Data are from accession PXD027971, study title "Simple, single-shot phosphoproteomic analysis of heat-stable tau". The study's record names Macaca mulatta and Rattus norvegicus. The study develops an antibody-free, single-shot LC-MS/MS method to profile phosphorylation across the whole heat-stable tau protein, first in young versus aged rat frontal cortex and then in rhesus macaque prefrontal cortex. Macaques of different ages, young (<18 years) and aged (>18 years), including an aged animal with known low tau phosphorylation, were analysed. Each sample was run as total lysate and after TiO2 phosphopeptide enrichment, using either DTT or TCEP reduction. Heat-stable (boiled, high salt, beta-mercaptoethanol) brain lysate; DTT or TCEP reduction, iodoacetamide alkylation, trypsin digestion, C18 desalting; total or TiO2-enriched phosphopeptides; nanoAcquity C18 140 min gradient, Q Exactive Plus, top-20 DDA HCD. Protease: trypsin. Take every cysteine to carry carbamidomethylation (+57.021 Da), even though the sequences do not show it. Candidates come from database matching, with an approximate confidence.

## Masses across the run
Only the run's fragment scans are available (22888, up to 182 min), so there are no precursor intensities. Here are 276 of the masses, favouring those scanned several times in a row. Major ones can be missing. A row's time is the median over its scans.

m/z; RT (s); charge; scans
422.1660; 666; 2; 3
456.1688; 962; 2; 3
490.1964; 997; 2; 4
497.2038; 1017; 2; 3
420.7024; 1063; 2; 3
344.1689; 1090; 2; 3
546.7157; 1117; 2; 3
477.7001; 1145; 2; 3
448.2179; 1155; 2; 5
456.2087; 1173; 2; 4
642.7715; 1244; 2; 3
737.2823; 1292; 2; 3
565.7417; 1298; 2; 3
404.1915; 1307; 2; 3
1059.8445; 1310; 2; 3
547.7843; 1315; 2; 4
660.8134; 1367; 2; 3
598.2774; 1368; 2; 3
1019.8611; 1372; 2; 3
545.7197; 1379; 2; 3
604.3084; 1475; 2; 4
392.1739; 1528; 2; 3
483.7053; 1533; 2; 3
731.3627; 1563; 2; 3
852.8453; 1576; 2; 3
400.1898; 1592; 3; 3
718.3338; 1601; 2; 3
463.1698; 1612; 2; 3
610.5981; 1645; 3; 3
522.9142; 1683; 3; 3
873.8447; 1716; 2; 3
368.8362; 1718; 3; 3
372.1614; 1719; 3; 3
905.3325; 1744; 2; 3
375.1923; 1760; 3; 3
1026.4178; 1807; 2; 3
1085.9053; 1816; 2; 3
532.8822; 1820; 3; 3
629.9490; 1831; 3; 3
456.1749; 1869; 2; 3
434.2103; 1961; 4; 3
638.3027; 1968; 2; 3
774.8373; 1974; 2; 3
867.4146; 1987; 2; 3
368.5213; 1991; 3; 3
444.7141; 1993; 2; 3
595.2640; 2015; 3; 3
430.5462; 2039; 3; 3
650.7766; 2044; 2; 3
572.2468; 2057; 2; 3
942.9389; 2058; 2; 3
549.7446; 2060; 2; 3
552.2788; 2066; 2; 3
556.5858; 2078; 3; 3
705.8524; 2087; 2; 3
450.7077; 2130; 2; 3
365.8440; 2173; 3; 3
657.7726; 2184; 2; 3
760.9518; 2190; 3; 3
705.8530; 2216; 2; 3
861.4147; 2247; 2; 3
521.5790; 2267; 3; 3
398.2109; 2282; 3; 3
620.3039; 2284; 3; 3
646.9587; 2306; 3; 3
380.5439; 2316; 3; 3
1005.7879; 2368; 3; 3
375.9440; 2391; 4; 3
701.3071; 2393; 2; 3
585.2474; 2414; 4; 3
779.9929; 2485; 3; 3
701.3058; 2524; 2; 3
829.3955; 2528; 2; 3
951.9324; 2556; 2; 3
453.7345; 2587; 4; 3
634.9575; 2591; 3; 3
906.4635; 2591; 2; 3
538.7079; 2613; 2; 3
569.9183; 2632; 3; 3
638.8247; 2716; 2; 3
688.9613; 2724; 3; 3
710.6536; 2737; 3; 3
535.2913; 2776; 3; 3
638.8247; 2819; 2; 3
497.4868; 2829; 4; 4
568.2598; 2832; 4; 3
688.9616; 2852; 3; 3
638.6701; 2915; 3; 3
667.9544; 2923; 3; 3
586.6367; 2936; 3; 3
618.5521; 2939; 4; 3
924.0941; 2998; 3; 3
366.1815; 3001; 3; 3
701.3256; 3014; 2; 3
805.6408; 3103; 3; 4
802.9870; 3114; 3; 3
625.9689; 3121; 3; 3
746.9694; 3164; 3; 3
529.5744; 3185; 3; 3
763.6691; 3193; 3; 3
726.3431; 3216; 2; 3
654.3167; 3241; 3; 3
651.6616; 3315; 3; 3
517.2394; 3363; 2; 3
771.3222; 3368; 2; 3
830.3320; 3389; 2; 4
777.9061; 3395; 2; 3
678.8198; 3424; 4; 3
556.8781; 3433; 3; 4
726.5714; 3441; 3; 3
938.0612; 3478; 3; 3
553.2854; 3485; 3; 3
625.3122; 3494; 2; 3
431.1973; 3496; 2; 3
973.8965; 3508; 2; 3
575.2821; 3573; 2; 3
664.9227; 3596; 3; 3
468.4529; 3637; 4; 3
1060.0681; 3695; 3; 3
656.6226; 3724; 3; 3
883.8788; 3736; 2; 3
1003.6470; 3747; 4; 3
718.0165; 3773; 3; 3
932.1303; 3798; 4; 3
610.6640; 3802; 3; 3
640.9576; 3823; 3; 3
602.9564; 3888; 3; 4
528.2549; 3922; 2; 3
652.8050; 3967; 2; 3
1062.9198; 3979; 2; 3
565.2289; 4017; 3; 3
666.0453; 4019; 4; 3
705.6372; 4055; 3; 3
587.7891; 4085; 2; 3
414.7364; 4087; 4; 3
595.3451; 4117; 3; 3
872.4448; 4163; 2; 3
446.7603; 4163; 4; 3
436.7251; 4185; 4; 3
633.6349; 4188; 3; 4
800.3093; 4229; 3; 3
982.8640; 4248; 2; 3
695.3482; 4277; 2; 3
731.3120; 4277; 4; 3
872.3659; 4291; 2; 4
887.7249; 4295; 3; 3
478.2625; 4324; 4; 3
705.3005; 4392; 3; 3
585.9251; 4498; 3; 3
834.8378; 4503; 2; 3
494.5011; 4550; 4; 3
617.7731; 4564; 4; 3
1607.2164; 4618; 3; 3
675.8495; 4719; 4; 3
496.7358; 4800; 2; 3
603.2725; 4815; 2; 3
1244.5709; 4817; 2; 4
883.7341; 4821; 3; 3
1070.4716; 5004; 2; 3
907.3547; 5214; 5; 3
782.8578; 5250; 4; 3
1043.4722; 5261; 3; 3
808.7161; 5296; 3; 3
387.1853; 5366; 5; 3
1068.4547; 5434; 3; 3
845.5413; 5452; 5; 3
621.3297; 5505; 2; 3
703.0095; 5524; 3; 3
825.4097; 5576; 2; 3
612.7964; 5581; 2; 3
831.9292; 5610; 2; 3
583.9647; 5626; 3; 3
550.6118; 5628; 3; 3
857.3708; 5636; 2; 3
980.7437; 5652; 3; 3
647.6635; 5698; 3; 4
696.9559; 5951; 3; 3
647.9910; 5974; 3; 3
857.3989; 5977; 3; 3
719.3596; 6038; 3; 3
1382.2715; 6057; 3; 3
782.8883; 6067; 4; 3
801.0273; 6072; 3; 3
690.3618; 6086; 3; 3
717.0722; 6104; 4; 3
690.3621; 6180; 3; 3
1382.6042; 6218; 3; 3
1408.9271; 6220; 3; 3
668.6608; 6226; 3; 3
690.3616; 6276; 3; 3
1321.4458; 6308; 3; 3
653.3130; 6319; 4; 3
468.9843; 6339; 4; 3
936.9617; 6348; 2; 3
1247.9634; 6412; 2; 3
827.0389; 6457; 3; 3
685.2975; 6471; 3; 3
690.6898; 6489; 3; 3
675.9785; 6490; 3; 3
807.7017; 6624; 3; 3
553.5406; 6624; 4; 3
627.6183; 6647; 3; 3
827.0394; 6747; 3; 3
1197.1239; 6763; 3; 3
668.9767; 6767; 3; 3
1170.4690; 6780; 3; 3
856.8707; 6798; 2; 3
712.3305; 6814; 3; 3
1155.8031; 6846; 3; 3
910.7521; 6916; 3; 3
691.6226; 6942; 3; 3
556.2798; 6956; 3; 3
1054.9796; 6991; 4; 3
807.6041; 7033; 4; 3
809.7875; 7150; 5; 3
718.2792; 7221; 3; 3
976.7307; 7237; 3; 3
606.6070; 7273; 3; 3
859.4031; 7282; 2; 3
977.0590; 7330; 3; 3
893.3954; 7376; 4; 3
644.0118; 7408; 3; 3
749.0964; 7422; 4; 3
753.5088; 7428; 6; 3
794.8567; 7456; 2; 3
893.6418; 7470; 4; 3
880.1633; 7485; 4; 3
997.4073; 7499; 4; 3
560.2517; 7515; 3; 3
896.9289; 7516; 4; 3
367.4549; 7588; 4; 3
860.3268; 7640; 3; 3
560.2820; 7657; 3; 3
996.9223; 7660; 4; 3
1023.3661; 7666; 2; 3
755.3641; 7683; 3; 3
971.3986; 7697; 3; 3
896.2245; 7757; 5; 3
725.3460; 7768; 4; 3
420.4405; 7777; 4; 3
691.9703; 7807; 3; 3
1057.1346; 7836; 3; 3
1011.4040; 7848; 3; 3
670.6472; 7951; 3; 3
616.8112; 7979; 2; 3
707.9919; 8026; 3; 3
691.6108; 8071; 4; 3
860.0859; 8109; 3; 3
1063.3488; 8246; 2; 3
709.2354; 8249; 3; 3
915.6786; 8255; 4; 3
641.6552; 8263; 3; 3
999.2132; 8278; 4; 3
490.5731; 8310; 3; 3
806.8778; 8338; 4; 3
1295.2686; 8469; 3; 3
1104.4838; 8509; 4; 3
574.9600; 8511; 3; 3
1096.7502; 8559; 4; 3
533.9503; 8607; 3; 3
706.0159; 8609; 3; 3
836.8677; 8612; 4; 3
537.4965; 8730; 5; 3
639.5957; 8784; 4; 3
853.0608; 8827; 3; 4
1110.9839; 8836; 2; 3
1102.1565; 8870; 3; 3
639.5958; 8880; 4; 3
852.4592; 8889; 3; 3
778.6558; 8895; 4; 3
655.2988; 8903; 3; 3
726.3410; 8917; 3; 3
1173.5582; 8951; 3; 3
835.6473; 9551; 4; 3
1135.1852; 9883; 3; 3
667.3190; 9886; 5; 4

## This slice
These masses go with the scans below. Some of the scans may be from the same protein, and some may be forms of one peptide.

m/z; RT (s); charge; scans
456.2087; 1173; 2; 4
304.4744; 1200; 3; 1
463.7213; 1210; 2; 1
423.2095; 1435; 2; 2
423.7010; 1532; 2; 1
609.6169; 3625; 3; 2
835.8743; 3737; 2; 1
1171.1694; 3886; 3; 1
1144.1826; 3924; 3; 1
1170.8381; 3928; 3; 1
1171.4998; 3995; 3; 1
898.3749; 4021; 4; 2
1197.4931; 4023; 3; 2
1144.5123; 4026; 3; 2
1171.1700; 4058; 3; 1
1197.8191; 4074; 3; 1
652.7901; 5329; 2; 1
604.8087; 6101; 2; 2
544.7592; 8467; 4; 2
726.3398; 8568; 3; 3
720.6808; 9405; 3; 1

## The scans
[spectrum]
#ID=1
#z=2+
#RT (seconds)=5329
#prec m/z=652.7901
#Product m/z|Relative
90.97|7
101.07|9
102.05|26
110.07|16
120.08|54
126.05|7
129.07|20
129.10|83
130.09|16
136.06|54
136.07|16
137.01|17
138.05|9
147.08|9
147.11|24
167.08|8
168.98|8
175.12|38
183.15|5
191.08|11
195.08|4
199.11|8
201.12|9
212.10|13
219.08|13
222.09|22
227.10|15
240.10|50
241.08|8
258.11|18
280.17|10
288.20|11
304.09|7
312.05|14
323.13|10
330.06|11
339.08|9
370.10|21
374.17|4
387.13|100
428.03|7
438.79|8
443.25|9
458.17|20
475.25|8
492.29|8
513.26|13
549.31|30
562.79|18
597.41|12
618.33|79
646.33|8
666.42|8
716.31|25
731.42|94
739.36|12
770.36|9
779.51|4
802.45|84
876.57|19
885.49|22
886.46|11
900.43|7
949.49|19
Candidates, best first:
* EQM[Oxidation]AIS[Phospho]GGFIR, probability 99%
From: Synaptosomal-associated protein 25 (SNAP25, P60877, Macaca mulatta)
Fragment matches: 101.07 [imm Q]; 102.05 [a1]; 120.08 [imm F]; 175.12 [y1]; 191.08 [int. M[Oxidation]A-CO]; 219.08 [int. M[Oxidation]A]; 240.10 [b2-H2O]; 241.08 [b2-NH3]; 258.11 [b2]; 288.20 [y2]; 387.13 [b3-H2O]; 458.17 [b4-H2O]; 475.25 [y9-H3PO4^2]; 492.29 [y4]; 549.31 [y5]; 618.33 [y6-H3PO4]; 716.31 [y6]; 731.42 [y7-H3PO4]; 802.45 [y8-H3PO4]; 900.43 [y8]; 949.49 [y9-H3PO4]

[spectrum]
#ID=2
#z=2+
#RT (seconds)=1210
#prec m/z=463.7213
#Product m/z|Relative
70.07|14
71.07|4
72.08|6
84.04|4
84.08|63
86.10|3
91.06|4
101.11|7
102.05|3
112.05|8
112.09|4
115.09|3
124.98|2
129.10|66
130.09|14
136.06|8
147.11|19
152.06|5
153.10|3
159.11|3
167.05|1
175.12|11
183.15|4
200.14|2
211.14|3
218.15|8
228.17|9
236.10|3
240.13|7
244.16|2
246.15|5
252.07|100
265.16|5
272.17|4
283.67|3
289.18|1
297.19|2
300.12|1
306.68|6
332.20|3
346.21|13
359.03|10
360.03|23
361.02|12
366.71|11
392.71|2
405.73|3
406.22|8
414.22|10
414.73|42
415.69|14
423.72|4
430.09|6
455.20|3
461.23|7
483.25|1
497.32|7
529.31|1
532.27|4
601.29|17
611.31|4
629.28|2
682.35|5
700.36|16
Candidates, best first:
* KVS[Phospho]ADGAAK, probability 99%
From: High-mobility group nucleosome binding domain 1 (Hmgn1, Q5U1W8, Rattus norvegicus)
Fragment matches: 72.08 [imm V]; 84.08 [imm K-NH3]; 101.11 [a1]; 129.10 [y1-H2O]; 130.09 [y1-NH3]; 147.11 [y1]; 200.14 [y2-H2O]; 211.14 [b2-NH3]; 218.15 [y2]; 228.17 [b2]; 289.18 [y3]; 297.19 [b3-H3PO4]; 346.21 [y4]; 414.73 [p-H3PO4^2]; 455.20 [p-NH3^2]; 461.23 [y5]; 483.25 [b5-H3PO4]; 532.27 [y6]; 601.29 [y7-H3PO4]; 611.31 [b7-H3PO4]; 682.35 [b8-H3PO4]; 700.36 [y8-H3PO4]

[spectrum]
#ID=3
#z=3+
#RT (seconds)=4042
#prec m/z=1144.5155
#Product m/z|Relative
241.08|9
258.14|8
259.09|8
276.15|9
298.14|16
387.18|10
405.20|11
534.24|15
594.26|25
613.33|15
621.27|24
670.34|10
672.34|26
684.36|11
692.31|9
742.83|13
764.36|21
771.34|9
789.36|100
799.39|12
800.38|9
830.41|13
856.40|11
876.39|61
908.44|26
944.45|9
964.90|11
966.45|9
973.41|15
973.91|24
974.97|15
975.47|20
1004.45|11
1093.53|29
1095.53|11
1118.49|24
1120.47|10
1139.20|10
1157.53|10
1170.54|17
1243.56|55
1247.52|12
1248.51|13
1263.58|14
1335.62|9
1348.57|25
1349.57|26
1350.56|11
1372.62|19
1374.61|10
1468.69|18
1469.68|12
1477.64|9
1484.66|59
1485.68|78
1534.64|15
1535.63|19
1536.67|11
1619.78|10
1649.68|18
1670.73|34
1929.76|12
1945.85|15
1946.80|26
Candidates, best first:
* GKQAEVADQQTTDLPAEN[Deamidated]GETENQSPASEEEK, probability 90%
* GKQAEVADQQTTDLPAENGETENQSPASEEEK with an M+1 precursor, probability 5%
From: High-mobility group nucleosome binding domain 1 (Hmgn1, Q5U1W8, Rattus norvegicus)
Fragment matches, taking the likeliest candidate: 241.08 [int. EE-H2O]; 258.14 [y2-H2O]; 259.09 [int. EE]; 276.15 [y2]; 298.14 [int. PAE]; 387.18 [y3-H2O]; 405.20 [y3]; 534.24 [y4]; 613.33 [b6]; 621.27 [y5]; 684.36 [b7]; 692.31 [y6]; 771.34 [y7-H2O]; 789.36 [y7]; 799.39 [b8]; 876.39 [y8]; 964.90 [y18-H2O^2]; 973.91 [y18^2]; 1004.45 [y9]; 1118.49 [y10]; 1157.53 [b22^2]; 1247.52 [y11]; 1348.57 [y12]; 1349.57 [y12 13C]; 1372.62 [b13]; 1468.69 [b14-NH3]; 1477.64 [y13]; 1534.64 [y14]; 1535.63 [y14 13C]; 1649.68 [y15]; 1929.76 [y18-NH3]; 1946.80 [y18]

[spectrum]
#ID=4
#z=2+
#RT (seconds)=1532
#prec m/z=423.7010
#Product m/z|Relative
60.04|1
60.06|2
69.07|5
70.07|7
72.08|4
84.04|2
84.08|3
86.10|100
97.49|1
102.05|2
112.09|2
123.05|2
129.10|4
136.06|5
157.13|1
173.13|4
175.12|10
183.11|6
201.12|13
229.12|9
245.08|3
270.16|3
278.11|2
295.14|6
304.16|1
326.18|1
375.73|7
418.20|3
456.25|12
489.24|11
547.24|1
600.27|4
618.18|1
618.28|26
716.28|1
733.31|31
Candidates, best first:
* IDEANQ[Deamidated]R, probability 98%
From: Synaptosomal-associated protein 25 (SNAP25, P60877, Macaca mulatta)
Fragment matches: 84.04 [imm E-H2O]; 86.10 [imm L/I]; 102.05 [imm E]; 112.09 [imm R-NH3]; 175.12 [y1]; 201.12 [a2]; 229.12 [b2]; 245.08 [int. DE]; 304.16 [y2]; 418.20 [y3]; 489.24 [y4]; 600.27 [y5-H2O]; 618.28 [y5]; 716.28 [y6-NH3]; 733.31 [y6]

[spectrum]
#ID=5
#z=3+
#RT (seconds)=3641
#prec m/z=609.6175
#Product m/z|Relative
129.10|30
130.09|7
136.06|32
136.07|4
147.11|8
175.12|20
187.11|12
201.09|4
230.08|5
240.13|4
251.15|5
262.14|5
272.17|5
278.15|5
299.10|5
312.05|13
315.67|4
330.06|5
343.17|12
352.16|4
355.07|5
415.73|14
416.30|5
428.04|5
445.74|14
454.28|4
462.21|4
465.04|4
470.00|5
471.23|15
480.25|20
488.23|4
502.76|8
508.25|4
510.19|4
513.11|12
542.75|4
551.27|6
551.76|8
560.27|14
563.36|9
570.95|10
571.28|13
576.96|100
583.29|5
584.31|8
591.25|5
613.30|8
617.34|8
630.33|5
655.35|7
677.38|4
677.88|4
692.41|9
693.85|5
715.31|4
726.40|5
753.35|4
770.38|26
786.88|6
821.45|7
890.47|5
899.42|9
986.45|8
Candidates, best first:
* RADQLADESLES[Phospho]TRR, probability 65%
* RADQLADESLEST[Phospho]RR, probability 30%
The site of the modification is ambiguous.
From: Synaptosomal-associated protein 25 (SNAP25, P60877, Macaca mulatta)
Fragment matches, taking the likeliest candidate: 175.12 [y1]; 251.15 [y4-H3PO4^2]; 315.67 [y5-H3PO4^2]; 343.17 [b3]; 415.73 [y7-H3PO4^2]; 471.23 [b4]; 480.25 [y8-H3PO4^2]; 576.96 [p-H3PO4^3]; 584.31 [b5]; 630.33 [y5-H3PO4]; 655.35 [b6]; 693.85 [y12-H3PO4^2]; 753.35 [b7-NH3]; 770.38 [b7]; 786.88 [y14-H3PO4^2]; 899.42 [b8]; 986.45 [b9]

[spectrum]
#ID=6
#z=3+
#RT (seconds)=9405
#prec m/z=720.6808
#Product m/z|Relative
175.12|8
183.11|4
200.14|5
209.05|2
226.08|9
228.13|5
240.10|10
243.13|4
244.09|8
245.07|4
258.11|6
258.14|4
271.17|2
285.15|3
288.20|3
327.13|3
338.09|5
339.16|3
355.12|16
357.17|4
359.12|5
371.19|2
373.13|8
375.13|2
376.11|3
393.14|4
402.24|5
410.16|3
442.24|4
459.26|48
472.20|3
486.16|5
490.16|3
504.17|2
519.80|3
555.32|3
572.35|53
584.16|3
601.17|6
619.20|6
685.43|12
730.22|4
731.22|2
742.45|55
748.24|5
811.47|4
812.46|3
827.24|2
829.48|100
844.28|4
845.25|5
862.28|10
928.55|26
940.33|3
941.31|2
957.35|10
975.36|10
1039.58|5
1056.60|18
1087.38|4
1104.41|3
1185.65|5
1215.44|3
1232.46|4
Candidates, best first:
* ENEMDENLEQVSGIIGNLR, probability 99%
From: Synaptosomal-associated protein 25 (SNAP25, P60877, Macaca mulatta)
Fragment matches: 175.12 [y1]; 200.14 [int. NL-CO]; 226.08 [b2-H2O]; 228.13 [int. NL]; 240.10 [int. EQ-H2O]; 243.13 [int. LE]; 244.09 [b2]; 245.07 [int. DE]; 258.11 [int. EQ]; 258.14 [int. SGI]; 271.17 [y2-NH3]; 285.15 [int. IGN]; 288.20 [y2]; 339.16 [int. ENL-H2O]; 355.12 [b3-H2O]; 357.17 [int. ENL]; 359.12 [int. DEN]; 371.19 [int. LEQ]; 373.13 [b3]; 375.13 [int. NEM]; 376.11 [int. EMD]; 402.24 [y3]; 442.24 [y4-NH3]; 459.26 [y4]; 472.20 [int. DENL]; 486.16 [b4-H2O]; 490.16 [int. NEMD]; 504.17 [b4]; 519.80 [y10-H2O^2]; 555.32 [y5-NH3]; 572.35 [y5]; 619.20 [b5]; 685.43 [y6]; 730.22 [b6-H2O]; 731.22 [b6-NH3]; 742.45 [y7]; 748.24 [b6]; 811.47 [y8-H2O]; 812.46 [y8-NH3]; 829.48 [y8]; 844.28 [b7-H2O]; 845.25 [b7-NH3]; 862.28 [b7]; 928.55 [y9]; 957.35 [b8-H2O]; 975.36 [b8]; 1039.58 [y10-NH3]; 1056.60 [y10]; 1087.38 [b9-NH3]; 1104.41 [b9]; 1185.65 [y11]; 1215.44 [b10-NH3]; 1232.46 [b10]

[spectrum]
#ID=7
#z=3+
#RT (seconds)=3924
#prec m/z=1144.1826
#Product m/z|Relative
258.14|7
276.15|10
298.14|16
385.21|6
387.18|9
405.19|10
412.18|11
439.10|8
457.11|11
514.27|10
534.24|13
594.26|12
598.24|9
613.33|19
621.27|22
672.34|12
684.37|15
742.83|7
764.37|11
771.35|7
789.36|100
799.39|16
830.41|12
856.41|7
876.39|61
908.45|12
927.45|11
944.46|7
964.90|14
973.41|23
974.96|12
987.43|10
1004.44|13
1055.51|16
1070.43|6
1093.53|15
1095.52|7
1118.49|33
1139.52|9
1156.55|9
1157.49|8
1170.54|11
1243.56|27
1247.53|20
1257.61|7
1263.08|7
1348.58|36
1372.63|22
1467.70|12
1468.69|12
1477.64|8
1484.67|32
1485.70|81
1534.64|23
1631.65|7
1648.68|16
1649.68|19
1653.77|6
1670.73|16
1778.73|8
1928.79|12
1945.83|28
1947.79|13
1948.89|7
Relative to scan 3, this peptide measures about 1.00 Da lighter. Recurring here: scan 3's y5, y7, y8, y9, y10, y11, y12 and y14. Moved by the same mass, divided by the ion's charge: scan 3's y15 to 1648.68, y18 to 1945.83, y18^2 to 973.41.
Candidates, best first:
* GKQAEVADQQTTDLPAENGETENQSPASEEEK, probability 99%
From: High-mobility group nucleosome binding domain 1 (Hmgn1, Q5U1W8, Rattus norvegicus)
Fragment matches: 258.14 [y2-H2O]; 276.15 [y2]; 298.14 [int. PAE]; 385.21 [b4]; 387.18 [y3-H2O]; 405.19 [y3]; 412.18 [int. PAEN]; 534.24 [y4]; 598.24 [int. PAENGE]; 613.33 [b6]; 621.27 [y5]; 684.37 [b7]; 771.35 [y7-H2O]; 789.36 [y7]; 799.39 [b8]; 876.39 [y8]; 927.45 [b9]; 964.90 [y18-NH3^2]; 973.41 [y18^2]; 987.43 [y9-NH3]; 1004.44 [y9]; 1055.51 [b10]; 1118.49 [y10]; 1156.55 [b11]; 1247.53 [y11]; 1257.61 [b12]; 1348.58 [y12]; 1372.63 [b13]; 1467.70 [b14-H2O]; 1468.69 [b14-NH3]; 1485.70 [b14]; 1534.64 [y14]; 1631.65 [y15-NH3]; 1648.68 [y15]; 1649.68 [y15 13C]; 1928.79 [y18-NH3]; 1945.83 [y18]

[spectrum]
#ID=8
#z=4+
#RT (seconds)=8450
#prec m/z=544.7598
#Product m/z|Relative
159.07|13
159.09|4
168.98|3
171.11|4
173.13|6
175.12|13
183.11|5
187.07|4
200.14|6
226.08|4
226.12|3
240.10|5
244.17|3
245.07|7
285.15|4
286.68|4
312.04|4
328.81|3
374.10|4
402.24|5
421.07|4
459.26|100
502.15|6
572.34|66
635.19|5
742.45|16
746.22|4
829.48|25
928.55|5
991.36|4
Compared with scan 6, this peptide measures about 15.99 Da heavier. Shared peaks include that scan's y1, y3, y4, y5, y7, y8 and y9. Moved by the same mass: scan 6's b5 to 635.19, b8 to 991.36.
Candidates, best first:
* ENEM[Oxidation]DENLEQVSGIIGNLR, probability 99%
From: Synaptosomal-associated protein 25 (SNAP25, P60877, Macaca mulatta)
Fragment matches: 171.11 [int. GI]; 175.12 [y1]; 226.08 [b2-H2O]; 245.07 [int. DE]; 285.15 [int. IGN]; 286.68 [y5^2]; 402.24 [y3]; 459.26 [y4]; 502.15 [b4-H2O]; 572.34 [y5]; 635.19 [b5]; 742.45 [y7]; 746.22 [b6-H2O]; 829.48 [y8]; 928.55 [y9]; 991.36 [b8]

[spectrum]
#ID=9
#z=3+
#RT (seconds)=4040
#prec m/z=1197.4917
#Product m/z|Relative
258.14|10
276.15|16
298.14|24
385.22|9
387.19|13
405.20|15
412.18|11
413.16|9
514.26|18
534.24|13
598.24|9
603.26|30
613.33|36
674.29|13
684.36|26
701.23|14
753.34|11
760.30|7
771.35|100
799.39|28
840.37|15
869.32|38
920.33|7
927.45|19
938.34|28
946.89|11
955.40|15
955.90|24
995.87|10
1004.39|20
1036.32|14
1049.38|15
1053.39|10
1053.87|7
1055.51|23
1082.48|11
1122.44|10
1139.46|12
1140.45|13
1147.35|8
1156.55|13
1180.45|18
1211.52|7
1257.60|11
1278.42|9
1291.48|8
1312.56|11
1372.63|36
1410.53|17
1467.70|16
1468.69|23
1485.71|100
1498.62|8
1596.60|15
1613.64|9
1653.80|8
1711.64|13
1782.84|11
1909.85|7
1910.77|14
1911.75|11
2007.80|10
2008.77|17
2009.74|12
Against scan 7, this peptide measures about 159.93 Da heavier. Shared peaks include scan 7's b10, b11, b12, b13, b14, y2, y3 and y4. Shifted by that mass: that scan's y8 to 1036.32, y10 to 1278.42.
Candidates, best first:
* GKQAEVADQQTTDLPAENGETENQS[Phospho]PAS[Phospho]EEEK, probability 99%
From: High-mobility group nucleosome binding domain 1 (Hmgn1, Q5U1W8, Rattus norvegicus)
Fragment matches: 258.14 [y2-H2O]; 276.15 [y2]; 298.14 [int. PAE]; 385.22 [b4]; 387.19 [y3-H2O]; 405.20 [y3]; 412.18 [int. PAEN]; 514.26 [b5]; 534.24 [y4]; 598.24 [int. PAENGE]; 603.26 [y5-H3PO4]; 613.33 [b6]; 674.29 [y6-H3PO4]; 684.36 [b7]; 701.23 [y5]; 771.35 [y7-H3PO4]; 799.39 [b8]; 869.32 [y7]; 927.45 [b9]; 938.34 [y8-H3PO4]; 1004.39 [y18-H3PO4^2]; 1036.32 [y8]; 1055.51 [b10]; 1147.35 [y9-NH3]; 1156.55 [b11]; 1180.45 [y10-H3PO4]; 1257.60 [b12]; 1278.42 [y10]; 1372.63 [b13]; 1410.53 [y12-H3PO4]; 1467.70 [b14-H2O]; 1468.69 [b14-NH3]; 1485.71 [b14]; 1596.60 [y14-H3PO4]; 1653.80 [b16]; 1782.84 [b17]

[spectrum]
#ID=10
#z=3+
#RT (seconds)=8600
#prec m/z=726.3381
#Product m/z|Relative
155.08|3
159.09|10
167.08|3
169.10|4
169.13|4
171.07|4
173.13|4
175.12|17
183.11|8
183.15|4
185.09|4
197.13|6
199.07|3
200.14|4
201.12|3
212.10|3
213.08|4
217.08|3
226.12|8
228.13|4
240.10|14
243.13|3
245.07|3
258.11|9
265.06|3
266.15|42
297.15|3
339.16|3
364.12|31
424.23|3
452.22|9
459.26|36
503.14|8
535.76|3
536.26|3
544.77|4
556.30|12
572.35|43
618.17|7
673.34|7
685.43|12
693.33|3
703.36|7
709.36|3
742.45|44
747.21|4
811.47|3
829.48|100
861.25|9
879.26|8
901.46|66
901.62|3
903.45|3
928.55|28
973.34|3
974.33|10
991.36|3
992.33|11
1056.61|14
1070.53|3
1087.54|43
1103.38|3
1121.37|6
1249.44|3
Against scan 8, this peptide measures about 0.98 Da heavier. The peaks in common include that scan's y1, y4, y5, y7, y8 and y9. Moved by the same mass: that scan's b8 to 992.33.
Candidates, best first:
* EN[Deamidated]EM[Oxidation]DENLEQVSGIIGNLR, probability 98%
From: Synaptosomal-associated protein 25 (SNAP25, P60877, Macaca mulatta)
Fragment matches: 175.12 [y1]; 200.14 [int. NL-CO]; 217.08 [a2]; 228.13 [int. NL]; 240.10 [int. EQ-H2O]; 243.13 [int. LE]; 245.07 [b2]; 258.11 [int. EQ]; 459.26 [y4]; 503.14 [b4-H2O]; 572.35 [y5]; 618.17 [b5-H2O]; 685.43 [y6]; 742.45 [y7]; 747.21 [b6-H2O]; 811.47 [y8-H2O]; 829.48 [y8]; 861.25 [b7-H2O]; 879.26 [b7]; 928.55 [y9]; 974.33 [b8-H2O]; 992.33 [b8]; 1056.61 [y10]; 1103.38 [b9-H2O]; 1249.44 [b10]

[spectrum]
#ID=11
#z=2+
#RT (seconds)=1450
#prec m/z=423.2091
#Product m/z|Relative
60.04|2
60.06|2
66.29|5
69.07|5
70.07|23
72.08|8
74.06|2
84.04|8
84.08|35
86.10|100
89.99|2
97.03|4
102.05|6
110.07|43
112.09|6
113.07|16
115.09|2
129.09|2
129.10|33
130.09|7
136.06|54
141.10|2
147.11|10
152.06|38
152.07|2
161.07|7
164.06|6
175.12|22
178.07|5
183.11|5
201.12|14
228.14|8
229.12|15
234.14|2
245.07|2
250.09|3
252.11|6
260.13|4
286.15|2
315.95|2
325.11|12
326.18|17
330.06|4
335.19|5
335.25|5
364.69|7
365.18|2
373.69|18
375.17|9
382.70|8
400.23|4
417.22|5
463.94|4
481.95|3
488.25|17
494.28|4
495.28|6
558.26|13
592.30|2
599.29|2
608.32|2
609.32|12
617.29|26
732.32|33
Relative to scan 4, the neutral mass is about 0.98 Da lighter. Recurring here: that scan's b2 and y1. Shifted by that mass: that scan's y3 to 417.22, y4 to 488.25, y5 to 617.29, y6 to 732.32.
Candidates, best first:
* IDEANQR, probability 99%
From: Synaptosomal-associated protein 25 (SNAP25, P60877, Macaca mulatta)
Fragment matches: 84.04 [imm E-H2O]; 86.10 [imm L/I]; 102.05 [imm E]; 112.09 [imm R-NH3]; 175.12 [y1]; 201.12 [a2]; 229.12 [b2]; 286.15 [y2-NH3]; 417.22 [y3]; 488.25 [y4]; 599.29 [y5-H2O]; 617.29 [y5]; 732.32 [y6]

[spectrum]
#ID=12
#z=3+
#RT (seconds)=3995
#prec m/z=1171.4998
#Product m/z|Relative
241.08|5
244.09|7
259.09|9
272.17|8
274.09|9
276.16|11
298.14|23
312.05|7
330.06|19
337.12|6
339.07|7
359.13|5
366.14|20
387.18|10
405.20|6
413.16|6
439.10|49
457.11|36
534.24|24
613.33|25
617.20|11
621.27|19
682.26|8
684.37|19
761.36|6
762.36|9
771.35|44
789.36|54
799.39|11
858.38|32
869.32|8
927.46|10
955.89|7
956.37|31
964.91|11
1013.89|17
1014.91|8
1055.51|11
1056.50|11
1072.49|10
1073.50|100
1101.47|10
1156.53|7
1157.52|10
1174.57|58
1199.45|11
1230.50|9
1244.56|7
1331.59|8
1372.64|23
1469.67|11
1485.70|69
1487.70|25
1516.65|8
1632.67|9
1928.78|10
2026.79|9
Candidates, best first:
* GKQAEVADQQTTDLPAENGETEN[Deamidated]QS[Phospho]PASEEEK with an M+1 precursor, probability 65%
* GKQAEVADQQTTDLPAENGETENQ[Deamidated]S[Phospho]PASEEEK with an M+1 precursor, probability 15%
* GKQAEVADQQTTDLPAEN[Deamidated]GETENQS[Phospho]PASEEEK with an M+1 precursor, probability 10%
From: High-mobility group nucleosome binding domain 1 (Hmgn1, Q5U1W8, Rattus norvegicus)
Fragment matches, taking the likeliest candidate: 241.08 [int. EE-H2O]; 259.09 [int. EE]; 276.16 [y2]; 298.14 [int. PAE]; 387.18 [y3-H2O]; 405.20 [y3]; 534.24 [y4]; 613.33 [b6]; 621.27 [y5]; 684.37 [b7]; 771.35 [y7-H2O]; 789.36 [y7]; 799.39 [b8]; 858.38 [y8-H3PO4]; 927.46 [b9]; 956.37 [y8]; 964.91 [y18-H3PO4^2]; 1013.89 [y18^2]; 1055.51 [b10]; 1056.50 [b10 13C]; 1101.47 [y10-H3PO4]; 1199.45 [y10]; 1230.50 [y11-H3PO4]; 1372.64 [b13]; 1485.70 [b14]; 1928.78 [y18-H3PO4]; 2026.79 [y18]

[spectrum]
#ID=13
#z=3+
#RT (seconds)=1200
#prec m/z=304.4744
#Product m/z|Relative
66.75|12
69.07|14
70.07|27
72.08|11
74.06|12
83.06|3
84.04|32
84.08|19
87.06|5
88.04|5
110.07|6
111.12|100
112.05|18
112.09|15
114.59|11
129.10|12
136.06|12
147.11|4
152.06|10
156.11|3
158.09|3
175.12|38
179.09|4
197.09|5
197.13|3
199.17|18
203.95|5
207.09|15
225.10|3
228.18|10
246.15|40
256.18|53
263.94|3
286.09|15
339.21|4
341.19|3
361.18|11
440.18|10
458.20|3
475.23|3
Candidates, best first:
* RVT[Phospho]NDAR, probability 99%
From: Synaptosomal-associated protein 25 (SNAP25, P60877, Macaca mulatta)
Fragment matches: 72.08 [imm V]; 87.06 [imm N]; 88.04 [imm D]; 112.09 [imm R-NH3]; 158.09 [y1-NH3]; 175.12 [y1]; 228.18 [a2]; 246.15 [y2]; 256.18 [b2]; 339.21 [b3-H3PO4]; 361.18 [y3]; 458.20 [y4-NH3]; 475.23 [y4]

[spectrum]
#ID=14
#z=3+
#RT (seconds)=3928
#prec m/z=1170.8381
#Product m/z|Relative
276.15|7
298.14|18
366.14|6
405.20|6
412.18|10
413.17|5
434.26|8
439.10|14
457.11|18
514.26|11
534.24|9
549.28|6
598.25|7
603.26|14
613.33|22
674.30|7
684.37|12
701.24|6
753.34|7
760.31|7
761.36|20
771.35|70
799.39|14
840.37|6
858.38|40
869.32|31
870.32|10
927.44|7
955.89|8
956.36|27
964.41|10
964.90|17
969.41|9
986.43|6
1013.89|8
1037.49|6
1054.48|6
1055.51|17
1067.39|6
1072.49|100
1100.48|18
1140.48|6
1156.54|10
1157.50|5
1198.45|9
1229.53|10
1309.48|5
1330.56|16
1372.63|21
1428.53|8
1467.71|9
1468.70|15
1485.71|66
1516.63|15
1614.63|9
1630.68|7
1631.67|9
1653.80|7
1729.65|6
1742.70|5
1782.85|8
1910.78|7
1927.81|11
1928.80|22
Compared with scan 9, the neutral mass is about 79.96 Da lighter. Shared peaks include scan 9's b14, b16, b17, y2, y3, y4, y5 and y7. Shifted by that mass: scan 9's y8 to 956.36, y10 to 1198.45.
Candidates, best first:
* GKQAEVADQQTTDLPAENGETENQSPAS[Phospho]EEEK, probability 99%
From: High-mobility group nucleosome binding domain 1 (Hmgn1, Q5U1W8, Rattus norvegicus)
Fragment matches: 276.15 [y2]; 298.14 [int. PAE]; 405.20 [y3]; 412.18 [int. PAEN]; 514.26 [b5]; 534.24 [y4]; 598.25 [int. PAENGE]; 603.26 [y5-H3PO4]; 613.33 [b6]; 674.30 [y6-H3PO4]; 684.37 [b7]; 701.24 [y5]; 771.35 [y7-H3PO4]; 799.39 [b8]; 858.38 [y8-H3PO4]; 869.32 [y7]; 927.44 [b9]; 956.36 [y8]; 964.41 [y18-H3PO4^2]; 964.90 [y18-H3PO4^2 13C]; 986.43 [y9-H3PO4]; 1037.49 [b10-H2O]; 1055.51 [b10]; 1067.39 [y9-NH3]; 1100.48 [y10-H3PO4]; 1156.54 [b11]; 1198.45 [y10]; 1229.53 [y11-H3PO4]; 1309.48 [y11-H2O]; 1330.56 [y12-H3PO4]; 1372.63 [b13]; 1428.53 [y12]; 1467.71 [b14-H2O]; 1468.70 [b14-NH3]; 1485.71 [b14]; 1516.63 [y14-H3PO4]; 1614.63 [y14]; 1630.68 [y15-H3PO4]; 1631.67 [y15-H3PO4 13C]; 1653.80 [b16]; 1782.85 [b17]; 1927.81 [y18-H3PO4]

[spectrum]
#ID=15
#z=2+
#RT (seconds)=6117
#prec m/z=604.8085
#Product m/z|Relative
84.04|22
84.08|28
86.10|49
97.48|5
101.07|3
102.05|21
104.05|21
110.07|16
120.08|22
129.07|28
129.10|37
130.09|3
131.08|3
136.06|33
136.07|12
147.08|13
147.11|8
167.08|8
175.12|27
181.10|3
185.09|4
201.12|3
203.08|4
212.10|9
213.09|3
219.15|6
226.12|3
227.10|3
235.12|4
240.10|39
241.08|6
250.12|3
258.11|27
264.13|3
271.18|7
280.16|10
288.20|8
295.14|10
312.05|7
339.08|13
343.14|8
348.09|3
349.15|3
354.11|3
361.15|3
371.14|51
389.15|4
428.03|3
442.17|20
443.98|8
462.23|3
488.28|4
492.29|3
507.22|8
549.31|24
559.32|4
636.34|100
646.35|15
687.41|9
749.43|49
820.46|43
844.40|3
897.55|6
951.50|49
Compared with scan 1, the neutral mass is about 95.96 Da lighter. The peaks in common include scan 1's b2, y1, y2, y4 and y5.
Candidates, best first:
* EQMAISGGFIR, probability 99%
From: Synaptosomal-associated protein 25 (SNAP25, P60877, Macaca mulatta)
Fragment matches: 84.04 [imm E-H2O]; 86.10 [imm L/I]; 101.07 [imm Q]; 102.05 [a1]; 104.05 [imm M]; 120.08 [imm F]; 175.12 [y1]; 201.12 [int. IS]; 203.08 [int. MA]; 240.10 [b2-H2O]; 241.08 [b2-NH3]; 258.11 [b2]; 271.18 [y2-NH3]; 288.20 [y2]; 349.15 [int. SGGF]; 361.15 [a3]; 371.14 [b3-H2O]; 389.15 [b3]; 442.17 [b4-H2O]; 492.29 [y4]; 549.31 [y5]; 636.34 [y6]; 749.43 [y7]; 820.46 [y8]; 951.50 [y9]

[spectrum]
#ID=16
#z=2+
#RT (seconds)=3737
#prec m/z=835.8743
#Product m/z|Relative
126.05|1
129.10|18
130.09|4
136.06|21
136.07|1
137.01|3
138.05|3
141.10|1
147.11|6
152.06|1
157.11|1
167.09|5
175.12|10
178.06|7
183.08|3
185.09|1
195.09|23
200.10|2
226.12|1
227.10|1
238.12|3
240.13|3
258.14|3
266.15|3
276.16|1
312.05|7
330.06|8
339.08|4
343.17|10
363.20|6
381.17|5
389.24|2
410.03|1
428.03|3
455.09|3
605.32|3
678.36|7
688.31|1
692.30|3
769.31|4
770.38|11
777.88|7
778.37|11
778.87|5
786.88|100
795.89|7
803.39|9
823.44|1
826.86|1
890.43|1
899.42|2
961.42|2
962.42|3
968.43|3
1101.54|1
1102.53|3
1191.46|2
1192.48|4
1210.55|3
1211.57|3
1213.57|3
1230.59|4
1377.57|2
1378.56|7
Candidates, best first:
* RADQLADES[Phospho]LESTR, probability 99%
From: Synaptosomal-associated protein 25 (SNAP25, P60877, Macaca mulatta)
Fragment matches: 157.11 [y1-H2O]; 175.12 [y1]; 276.16 [y2]; 343.17 [b3]; 363.20 [y3]; 605.32 [y5]; 770.38 [b7]; 786.88 [p-H3PO4^2]; 803.39 [y7-H3PO4]; 826.86 [p-H2O^2]; 899.42 [b8]; 968.43 [b9-H3PO4]; 1102.53 [y10-H3PO4]; 1210.55 [b11-H3PO4]; 1230.59 [y11-H3PO4]; 1377.57 [b12-H2O]

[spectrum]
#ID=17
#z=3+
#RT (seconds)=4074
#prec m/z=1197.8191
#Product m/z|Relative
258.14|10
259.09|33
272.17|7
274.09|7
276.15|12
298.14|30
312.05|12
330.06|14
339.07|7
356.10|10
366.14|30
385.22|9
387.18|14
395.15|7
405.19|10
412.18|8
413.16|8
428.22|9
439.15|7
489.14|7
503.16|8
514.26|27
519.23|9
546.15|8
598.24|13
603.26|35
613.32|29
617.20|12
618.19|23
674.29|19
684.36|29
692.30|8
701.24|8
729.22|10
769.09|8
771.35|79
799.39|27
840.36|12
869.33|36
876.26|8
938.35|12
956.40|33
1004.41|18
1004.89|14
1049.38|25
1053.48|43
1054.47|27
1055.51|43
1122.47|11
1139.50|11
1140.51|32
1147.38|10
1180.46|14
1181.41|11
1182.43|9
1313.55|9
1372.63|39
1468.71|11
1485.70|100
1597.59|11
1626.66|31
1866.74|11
Relative to scan 9, the neutral mass is about 0.98 Da heavier. Recurring here: scan 9's b8, b10, b13, b14, y2, y3, y5 and y7.
Candidates, best first:
* GKQAEVADQQTTDLPAEN[Deamidated]GET[Phospho]ENQSPAS[Phospho]EEEK, probability 50%
* GKQAEVADQQTTDLPAENGET[Phospho]EN[Deamidated]QSPAS[Phospho]EEEK, probability 20%
* GKQAEVADQQTTDLPAENGETENQS[Phospho]PAS[Phospho]EEEK with an M+1 precursor, probability 10%
* anything else, probability 20%
From: High-mobility group nucleosome binding domain 1 (Hmgn1, Q5U1W8, Rattus norvegicus)
Fragment matches, taking the likeliest candidate: 258.14 [y2-H2O]; 259.09 [int. EE]; 276.15 [y2]; 298.14 [int. PAE]; 385.22 [b4]; 387.18 [y3-H2O]; 405.19 [y3]; 413.16 [int. PAEN[Deamidated]]; 514.26 [b5]; 603.26 [y5-H3PO4]; 613.32 [b6]; 674.29 [y6-H3PO4]; 684.36 [b7]; 701.24 [y5]; 771.35 [y7-H3PO4]; 799.39 [b8]; 869.33 [y7]; 938.35 [y8-H2O]; 1004.89 [y18-H3PO4^2]; 1055.51 [b10]; 1180.46 [y10-H2O]; 1181.41 [y10-NH3]; 1372.63 [b13]; 1468.71 [b14-NH3]; 1485.70 [b14]

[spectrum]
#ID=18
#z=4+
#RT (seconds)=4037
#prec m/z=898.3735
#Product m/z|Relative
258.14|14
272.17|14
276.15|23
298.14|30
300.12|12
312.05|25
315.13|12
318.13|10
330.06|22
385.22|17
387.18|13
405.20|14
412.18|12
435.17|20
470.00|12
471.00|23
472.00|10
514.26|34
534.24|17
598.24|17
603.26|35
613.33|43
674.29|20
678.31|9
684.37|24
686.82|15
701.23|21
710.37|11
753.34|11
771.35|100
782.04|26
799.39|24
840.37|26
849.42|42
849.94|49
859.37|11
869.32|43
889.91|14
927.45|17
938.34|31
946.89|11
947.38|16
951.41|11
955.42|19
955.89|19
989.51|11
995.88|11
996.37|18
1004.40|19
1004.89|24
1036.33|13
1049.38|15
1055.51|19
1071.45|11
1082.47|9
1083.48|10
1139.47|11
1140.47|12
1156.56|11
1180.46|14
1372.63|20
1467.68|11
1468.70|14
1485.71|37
Same neutral mass as scan 9, in a different charge state and at about the same time. Recurring here: scan 9's b13, b14, y2, y3, y4, y5, y7 and y8.
Candidates, best first:
* GKQAEVADQQTTDLPAENGETENQS[Phospho]PAS[Phospho]EEEK, probability 98%
From: High-mobility group nucleosome binding domain 1 (Hmgn1, Q5U1W8, Rattus norvegicus)
Fragment matches: 258.14 [y2-H2O]; 276.15 [y2]; 298.14 [int. PAE]; 300.12 [int. TTD-H2O]; 315.13 [int. ADQ]; 318.13 [int. TTD]; 385.22 [b4]; 387.18 [y3-H2O]; 405.20 [y3]; 412.18 [int. PAEN]; 435.17 [y7^2]; 514.26 [b5]; 534.24 [y4]; 598.24 [int. PAENGE]; 603.26 [y5-H3PO4]; 613.33 [b6]; 674.29 [y6-H3PO4]; 678.31 [b13-NH3^2]; 684.37 [b7]; 686.82 [b13^2]; 701.23 [y5]; 771.35 [y7-H3PO4]; 799.39 [b8]; 869.32 [y7]; 927.45 [b9]; 938.34 [y8-H3PO4]; 1004.40 [y18-H3PO4^2]; 1036.33 [y8]; 1055.51 [b10]; 1156.56 [b11]; 1180.46 [y10-H3PO4]; 1372.63 [b13]; 1468.70 [b14-NH3]; 1485.71 [b14]

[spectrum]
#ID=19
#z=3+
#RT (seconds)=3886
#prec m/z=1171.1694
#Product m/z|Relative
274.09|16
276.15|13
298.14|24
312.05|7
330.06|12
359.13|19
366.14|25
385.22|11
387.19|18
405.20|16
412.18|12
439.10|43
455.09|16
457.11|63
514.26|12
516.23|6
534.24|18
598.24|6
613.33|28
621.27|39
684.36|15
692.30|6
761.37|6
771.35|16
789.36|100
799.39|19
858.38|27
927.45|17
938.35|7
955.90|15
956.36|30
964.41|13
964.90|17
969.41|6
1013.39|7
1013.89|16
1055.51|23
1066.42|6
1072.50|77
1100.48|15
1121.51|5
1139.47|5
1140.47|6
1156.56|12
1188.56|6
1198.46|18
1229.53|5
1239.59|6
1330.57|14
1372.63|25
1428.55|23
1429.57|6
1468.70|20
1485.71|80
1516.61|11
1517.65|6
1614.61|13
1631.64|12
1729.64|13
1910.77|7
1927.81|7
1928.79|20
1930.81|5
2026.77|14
Against scan 14, this peptide measures about 0.99 Da heavier. The peaks in common include scan 14's b14, y2, y3, y4, y8, y10, y12 and y14.
Candidates, best first:
* GKQAEVADQQTTDLPAEN[Deamidated]GETENQS[Phospho]PASEEEK, probability 85%
* anything else, probability 15%
From: High-mobility group nucleosome binding domain 1 (Hmgn1, Q5U1W8, Rattus norvegicus)
Fragment matches: 276.15 [y2]; 298.14 [int. PAE]; 385.22 [b4]; 387.19 [y3-H2O]; 405.20 [y3]; 514.26 [b5]; 516.23 [y4-H2O]; 534.24 [y4]; 613.33 [b6]; 621.27 [y5]; 684.36 [b7]; 692.30 [y6]; 771.35 [y7-H2O]; 789.36 [y7]; 799.39 [b8]; 858.38 [y8-H3PO4]; 927.45 [b9]; 938.35 [y8-H2O]; 956.36 [y8]; 964.90 [y18-H3PO4^2]; 1013.89 [y18^2]; 1055.51 [b10]; 1066.42 [y9-H2O]; 1100.48 [y10-H3PO4]; 1156.56 [b11]; 1198.46 [y10]; 1229.53 [y11-H3PO4]; 1239.59 [b12-H2O]; 1330.57 [y12-H3PO4]; 1372.63 [b13]; 1428.55 [y12]; 1468.70 [b14-NH3]; 1485.71 [b14]; 1516.61 [y14-H3PO4]; 1614.61 [y14]; 1631.64 [y15-H3PO4]; 1729.64 [y15]; 1928.79 [y18-H3PO4]; 2026.77 [y18]

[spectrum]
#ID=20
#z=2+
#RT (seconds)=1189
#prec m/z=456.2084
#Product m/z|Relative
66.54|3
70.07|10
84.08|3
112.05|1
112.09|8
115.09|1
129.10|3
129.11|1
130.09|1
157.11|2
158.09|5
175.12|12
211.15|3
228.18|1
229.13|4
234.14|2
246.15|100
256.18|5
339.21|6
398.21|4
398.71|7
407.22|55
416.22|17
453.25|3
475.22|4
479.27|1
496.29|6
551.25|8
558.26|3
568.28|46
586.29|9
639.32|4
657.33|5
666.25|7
The same neutral mass as scan 13, at another charge and at about the same time. The peaks in common include that scan's b2, y1, y2 and y4.
Candidates, best first:
* RVT[Phospho]NDAR, probability 99%
From: Synaptosomal-associated protein 25 (SNAP25, P60877, Macaca mulatta)
Fragment matches: 112.09 [imm R-NH3]; 129.11 [a1]; 157.11 [y1-H2O]; 158.09 [y1-NH3]; 175.12 [y1]; 228.18 [a2]; 229.13 [y2-NH3]; 246.15 [y2]; 256.18 [b2]; 339.21 [b3-H3PO4]; 407.22 [p-H3PO4^2]; 453.25 [b4-H3PO4]; 475.22 [y4]; 558.26 [y5-H3PO4]; 568.28 [b5-H3PO4]; 639.32 [b6-H3PO4]; 657.33 [y6-H3PO4]; 666.25 [b5]

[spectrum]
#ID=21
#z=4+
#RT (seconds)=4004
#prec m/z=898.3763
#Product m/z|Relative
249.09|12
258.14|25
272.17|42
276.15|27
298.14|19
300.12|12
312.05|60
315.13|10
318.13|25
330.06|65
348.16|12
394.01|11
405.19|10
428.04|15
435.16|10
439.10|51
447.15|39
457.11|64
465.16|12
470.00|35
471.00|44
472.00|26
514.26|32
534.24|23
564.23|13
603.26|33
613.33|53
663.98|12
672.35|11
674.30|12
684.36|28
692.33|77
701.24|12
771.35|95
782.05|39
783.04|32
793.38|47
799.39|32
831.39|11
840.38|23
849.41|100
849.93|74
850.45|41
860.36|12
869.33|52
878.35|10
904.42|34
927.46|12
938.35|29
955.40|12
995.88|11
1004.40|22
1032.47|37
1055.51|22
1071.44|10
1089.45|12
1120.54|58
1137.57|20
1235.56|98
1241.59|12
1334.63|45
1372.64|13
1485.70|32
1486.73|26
Same precursor as scan 18. Recurring here: scan 18's b13, b14, y2, y3, y4, y5, y7 and y7^2.
Candidates, best first:
* GKQAEVADQQTTDLPAENGETENQS[Phospho]PAS[Phospho]EEEK, probability 85%
* anything else, probability 15%
From: High-mobility group nucleosome binding domain 1 (Hmgn1, Q5U1W8, Rattus norvegicus)
Fragment matches: 258.14 [y2-H2O]; 276.15 [y2]; 298.14 [int. PAE]; 300.12 [int. TTD-H2O]; 315.13 [int. ADQ]; 318.13 [int. TTD]; 405.19 [y3]; 435.16 [y7^2]; 514.26 [b5]; 534.24 [y4]; 603.26 [y5-H3PO4]; 613.33 [b6]; 674.30 [y6-H3PO4]; 684.36 [b7]; 701.24 [y5]; 771.35 [y7-H3PO4]; 799.39 [b8]; 869.33 [y7]; 927.46 [b9]; 938.35 [y8-H3PO4]; 1004.40 [y18-H3PO4^2]; 1055.51 [b10]; 1372.64 [b13]; 1485.70 [b14]

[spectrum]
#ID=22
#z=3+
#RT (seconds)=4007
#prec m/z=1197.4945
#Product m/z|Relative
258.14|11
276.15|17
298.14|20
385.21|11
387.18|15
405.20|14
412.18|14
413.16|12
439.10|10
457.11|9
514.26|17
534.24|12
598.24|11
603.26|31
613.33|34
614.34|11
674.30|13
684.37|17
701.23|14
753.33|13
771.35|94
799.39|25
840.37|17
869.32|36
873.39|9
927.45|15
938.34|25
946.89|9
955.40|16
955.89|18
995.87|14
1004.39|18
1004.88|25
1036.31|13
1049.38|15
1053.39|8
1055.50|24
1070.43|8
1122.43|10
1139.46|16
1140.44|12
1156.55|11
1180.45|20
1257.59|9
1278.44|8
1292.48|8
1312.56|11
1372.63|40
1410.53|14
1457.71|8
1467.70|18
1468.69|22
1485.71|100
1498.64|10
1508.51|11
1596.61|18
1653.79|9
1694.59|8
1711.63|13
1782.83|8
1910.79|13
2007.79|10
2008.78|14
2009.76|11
The same neutral mass as scan 18, in a different charge state and at about the same time. Shared peaks include scan 18's b13, b14, y2, y3, y4, y5, y7 and y8.
Candidates, best first:
* GKQAEVADQQTTDLPAENGETENQS[Phospho]PAS[Phospho]EEEK, probability 99%
From: High-mobility group nucleosome binding domain 1 (Hmgn1, Q5U1W8, Rattus norvegicus)
Fragment matches: 258.14 [y2-H2O]; 276.15 [y2]; 298.14 [int. PAE]; 385.21 [b4]; 387.18 [y3-H2O]; 405.20 [y3]; 412.18 [int. PAEN]; 514.26 [b5]; 534.24 [y4]; 598.24 [int. PAENGE]; 603.26 [y5-H3PO4]; 613.33 [b6]; 674.30 [y6-H3PO4]; 684.37 [b7]; 701.23 [y5]; 771.35 [y7-H3PO4]; 799.39 [b8]; 869.32 [y7]; 927.45 [b9]; 938.34 [y8-H3PO4]; 1004.39 [y18-H3PO4^2]; 1004.88 [y18-H3PO4^2 13C]; 1036.31 [y8]; 1053.39 [y18^2]; 1055.50 [b10]; 1156.55 [b11]; 1180.45 [y10-H3PO4]; 1257.59 [b12]; 1278.44 [y10]; 1312.56 [b25-H3PO4^2]; 1372.63 [b13]; 1410.53 [y12-H3PO4]; 1457.71 [a14]; 1467.70 [b14-H2O]; 1468.69 [b14-NH3]; 1485.71 [b14]; 1508.51 [y12]; 1596.61 [y14-H3PO4]; 1653.79 [b16]; 1694.59 [y14]; 1782.83 [b17]; 2007.79 [y18-H3PO4]; 2008.78 [y18-H3PO4 13C]

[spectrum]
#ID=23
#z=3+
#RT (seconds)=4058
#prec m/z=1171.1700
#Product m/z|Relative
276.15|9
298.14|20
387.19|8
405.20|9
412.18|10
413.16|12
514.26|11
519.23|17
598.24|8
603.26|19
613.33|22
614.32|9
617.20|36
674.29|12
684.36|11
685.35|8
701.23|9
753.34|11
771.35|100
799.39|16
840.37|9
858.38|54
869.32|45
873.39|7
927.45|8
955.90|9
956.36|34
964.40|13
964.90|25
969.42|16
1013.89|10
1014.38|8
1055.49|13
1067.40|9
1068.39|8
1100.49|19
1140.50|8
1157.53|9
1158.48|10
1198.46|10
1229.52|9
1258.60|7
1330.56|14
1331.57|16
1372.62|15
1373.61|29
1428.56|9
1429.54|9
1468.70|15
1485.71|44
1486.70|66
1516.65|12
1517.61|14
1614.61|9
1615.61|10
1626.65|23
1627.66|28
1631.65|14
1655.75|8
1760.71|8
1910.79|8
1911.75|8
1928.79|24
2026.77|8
The same precursor as scan 19, but 3 min later. A modification may sit on another residue here, which would move the fragments between the two sites. The peaks in common include scan 19's y2, y3, y8, y10, y12, y14, y18 and y18^2.
Candidates, best first:
* GKQAEVADQQTTDLPAEN[Deamidated]GETENQSPAS[Phospho]EEEK, probability 90%
From: High-mobility group nucleosome binding domain 1 (Hmgn1, Q5U1W8, Rattus norvegicus)
Fragment matches: 276.15 [y2]; 298.14 [int. PAE]; 387.19 [y3-H2O]; 405.20 [y3]; 413.16 [int. PAEN[Deamidated]]; 514.26 [b5]; 603.26 [y5-H3PO4]; 613.33 [b6]; 674.29 [y6-H3PO4]; 684.36 [b7]; 701.23 [y5]; 771.35 [y7-H3PO4]; 799.39 [b8]; 858.38 [y8-H3PO4]; 869.32 [y7]; 927.45 [b9]; 956.36 [y8]; 964.90 [y18-H3PO4^2]; 1013.89 [y18^2]; 1055.49 [b10]; 1067.40 [y9-NH3]; 1100.49 [y10-H3PO4]; 1198.46 [y10]; 1229.52 [y11-H3PO4]; 1330.56 [y12-H3PO4]; 1331.57 [y12-H3PO4 13C]; 1372.62 [b13]; 1428.56 [y12]; 1468.70 [b14-NH3]; 1485.71 [b14]; 1486.70 [b14 13C]; 1516.65 [y14-H3PO4]; 1614.61 [y14]; 1615.61 [y14 13C]; 1631.65 [y15-H3PO4]; 1760.71 [y16-H3PO4]; 1928.79 [y18-H3PO4]; 2026.77 [y18]

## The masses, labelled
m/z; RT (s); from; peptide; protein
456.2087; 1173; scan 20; RVT[Phospho]NDAR; SNAP25
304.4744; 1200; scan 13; RVT[Phospho]NDAR; SNAP25
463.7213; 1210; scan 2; KVS[Phospho]ADGAAK; Hmgn1
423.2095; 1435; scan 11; IDEANQR; SNAP25
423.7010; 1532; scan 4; IDEANQ[Deamidated]R; SNAP25
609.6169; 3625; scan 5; RADQLADESLES[Phospho]TRR (site uncertain); SNAP25
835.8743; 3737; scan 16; RADQLADES[Phospho]LESTR; SNAP25
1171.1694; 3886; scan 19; GKQAEVADQQTTDLPAEN[Deamidated]GETENQS[Phospho]PASEEEK; Hmgn1
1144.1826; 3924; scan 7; GKQAEVADQQTTDLPAENGETENQSPASEEEK; Hmgn1
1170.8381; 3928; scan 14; GKQAEVADQQTTDLPAENGETENQSPAS[Phospho]EEEK; Hmgn1
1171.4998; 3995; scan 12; GKQAEVADQQTTDLPAENGETEN[Deamidated]QS[Phospho]PASEEEK with an M+1 precursor (uncertain); Hmgn1
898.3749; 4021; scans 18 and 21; GKQAEVADQQTTDLPAENGETENQS[Phospho]PAS[Phospho]EEEK; Hmgn1
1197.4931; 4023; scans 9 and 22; GKQAEVADQQTTDLPAENGETENQS[Phospho]PAS[Phospho]EEEK; Hmgn1
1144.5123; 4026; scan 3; GKQAEVADQQTTDLPAEN[Deamidated]GETENQSPASEEEK (modification uncertain); Hmgn1
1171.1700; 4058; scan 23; GKQAEVADQQTTDLPAEN[Deamidated]GETENQSPAS[Phospho]EEEK; Hmgn1
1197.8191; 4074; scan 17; GKQAEVADQQTTDLPAEN[Deamidated]GET[Phospho]ENQSPAS[Phospho]EEEK (modification uncertain); Hmgn1
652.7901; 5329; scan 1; EQM[Oxidation]AIS[Phospho]GGFIR; SNAP25
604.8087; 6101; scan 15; EQMAISGGFIR; SNAP25
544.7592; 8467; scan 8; ENEM[Oxidation]DENLEQVSGIIGNLR; SNAP25
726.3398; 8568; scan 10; EN[Deamidated]EM[Oxidation]DENLEQVSGIIGNLR; SNAP25
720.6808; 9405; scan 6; ENEMDENLEQVSGIIGNLR; SNAP25

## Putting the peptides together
- Scans 1, 4, 5, 6, 8, 10, 11, 13, 15, 16 and 20: 6 peptides of Synaptosomal-associated protein 25 (SNAP25, P60877, Macaca mulatta). These scans cover residues 17-31, 125-161 and 192-198 of its 206 residues.
- Scans 2, 3, 7, 9, 12, 14, 17, 18, 19, 21, 22 and 23: 2 peptides of High-mobility group nucleosome binding domain 1 (Hmgn1, Q5U1W8, Rattus norvegicus). These scans cover residues 5-13 and 60-91 of its 96 residues.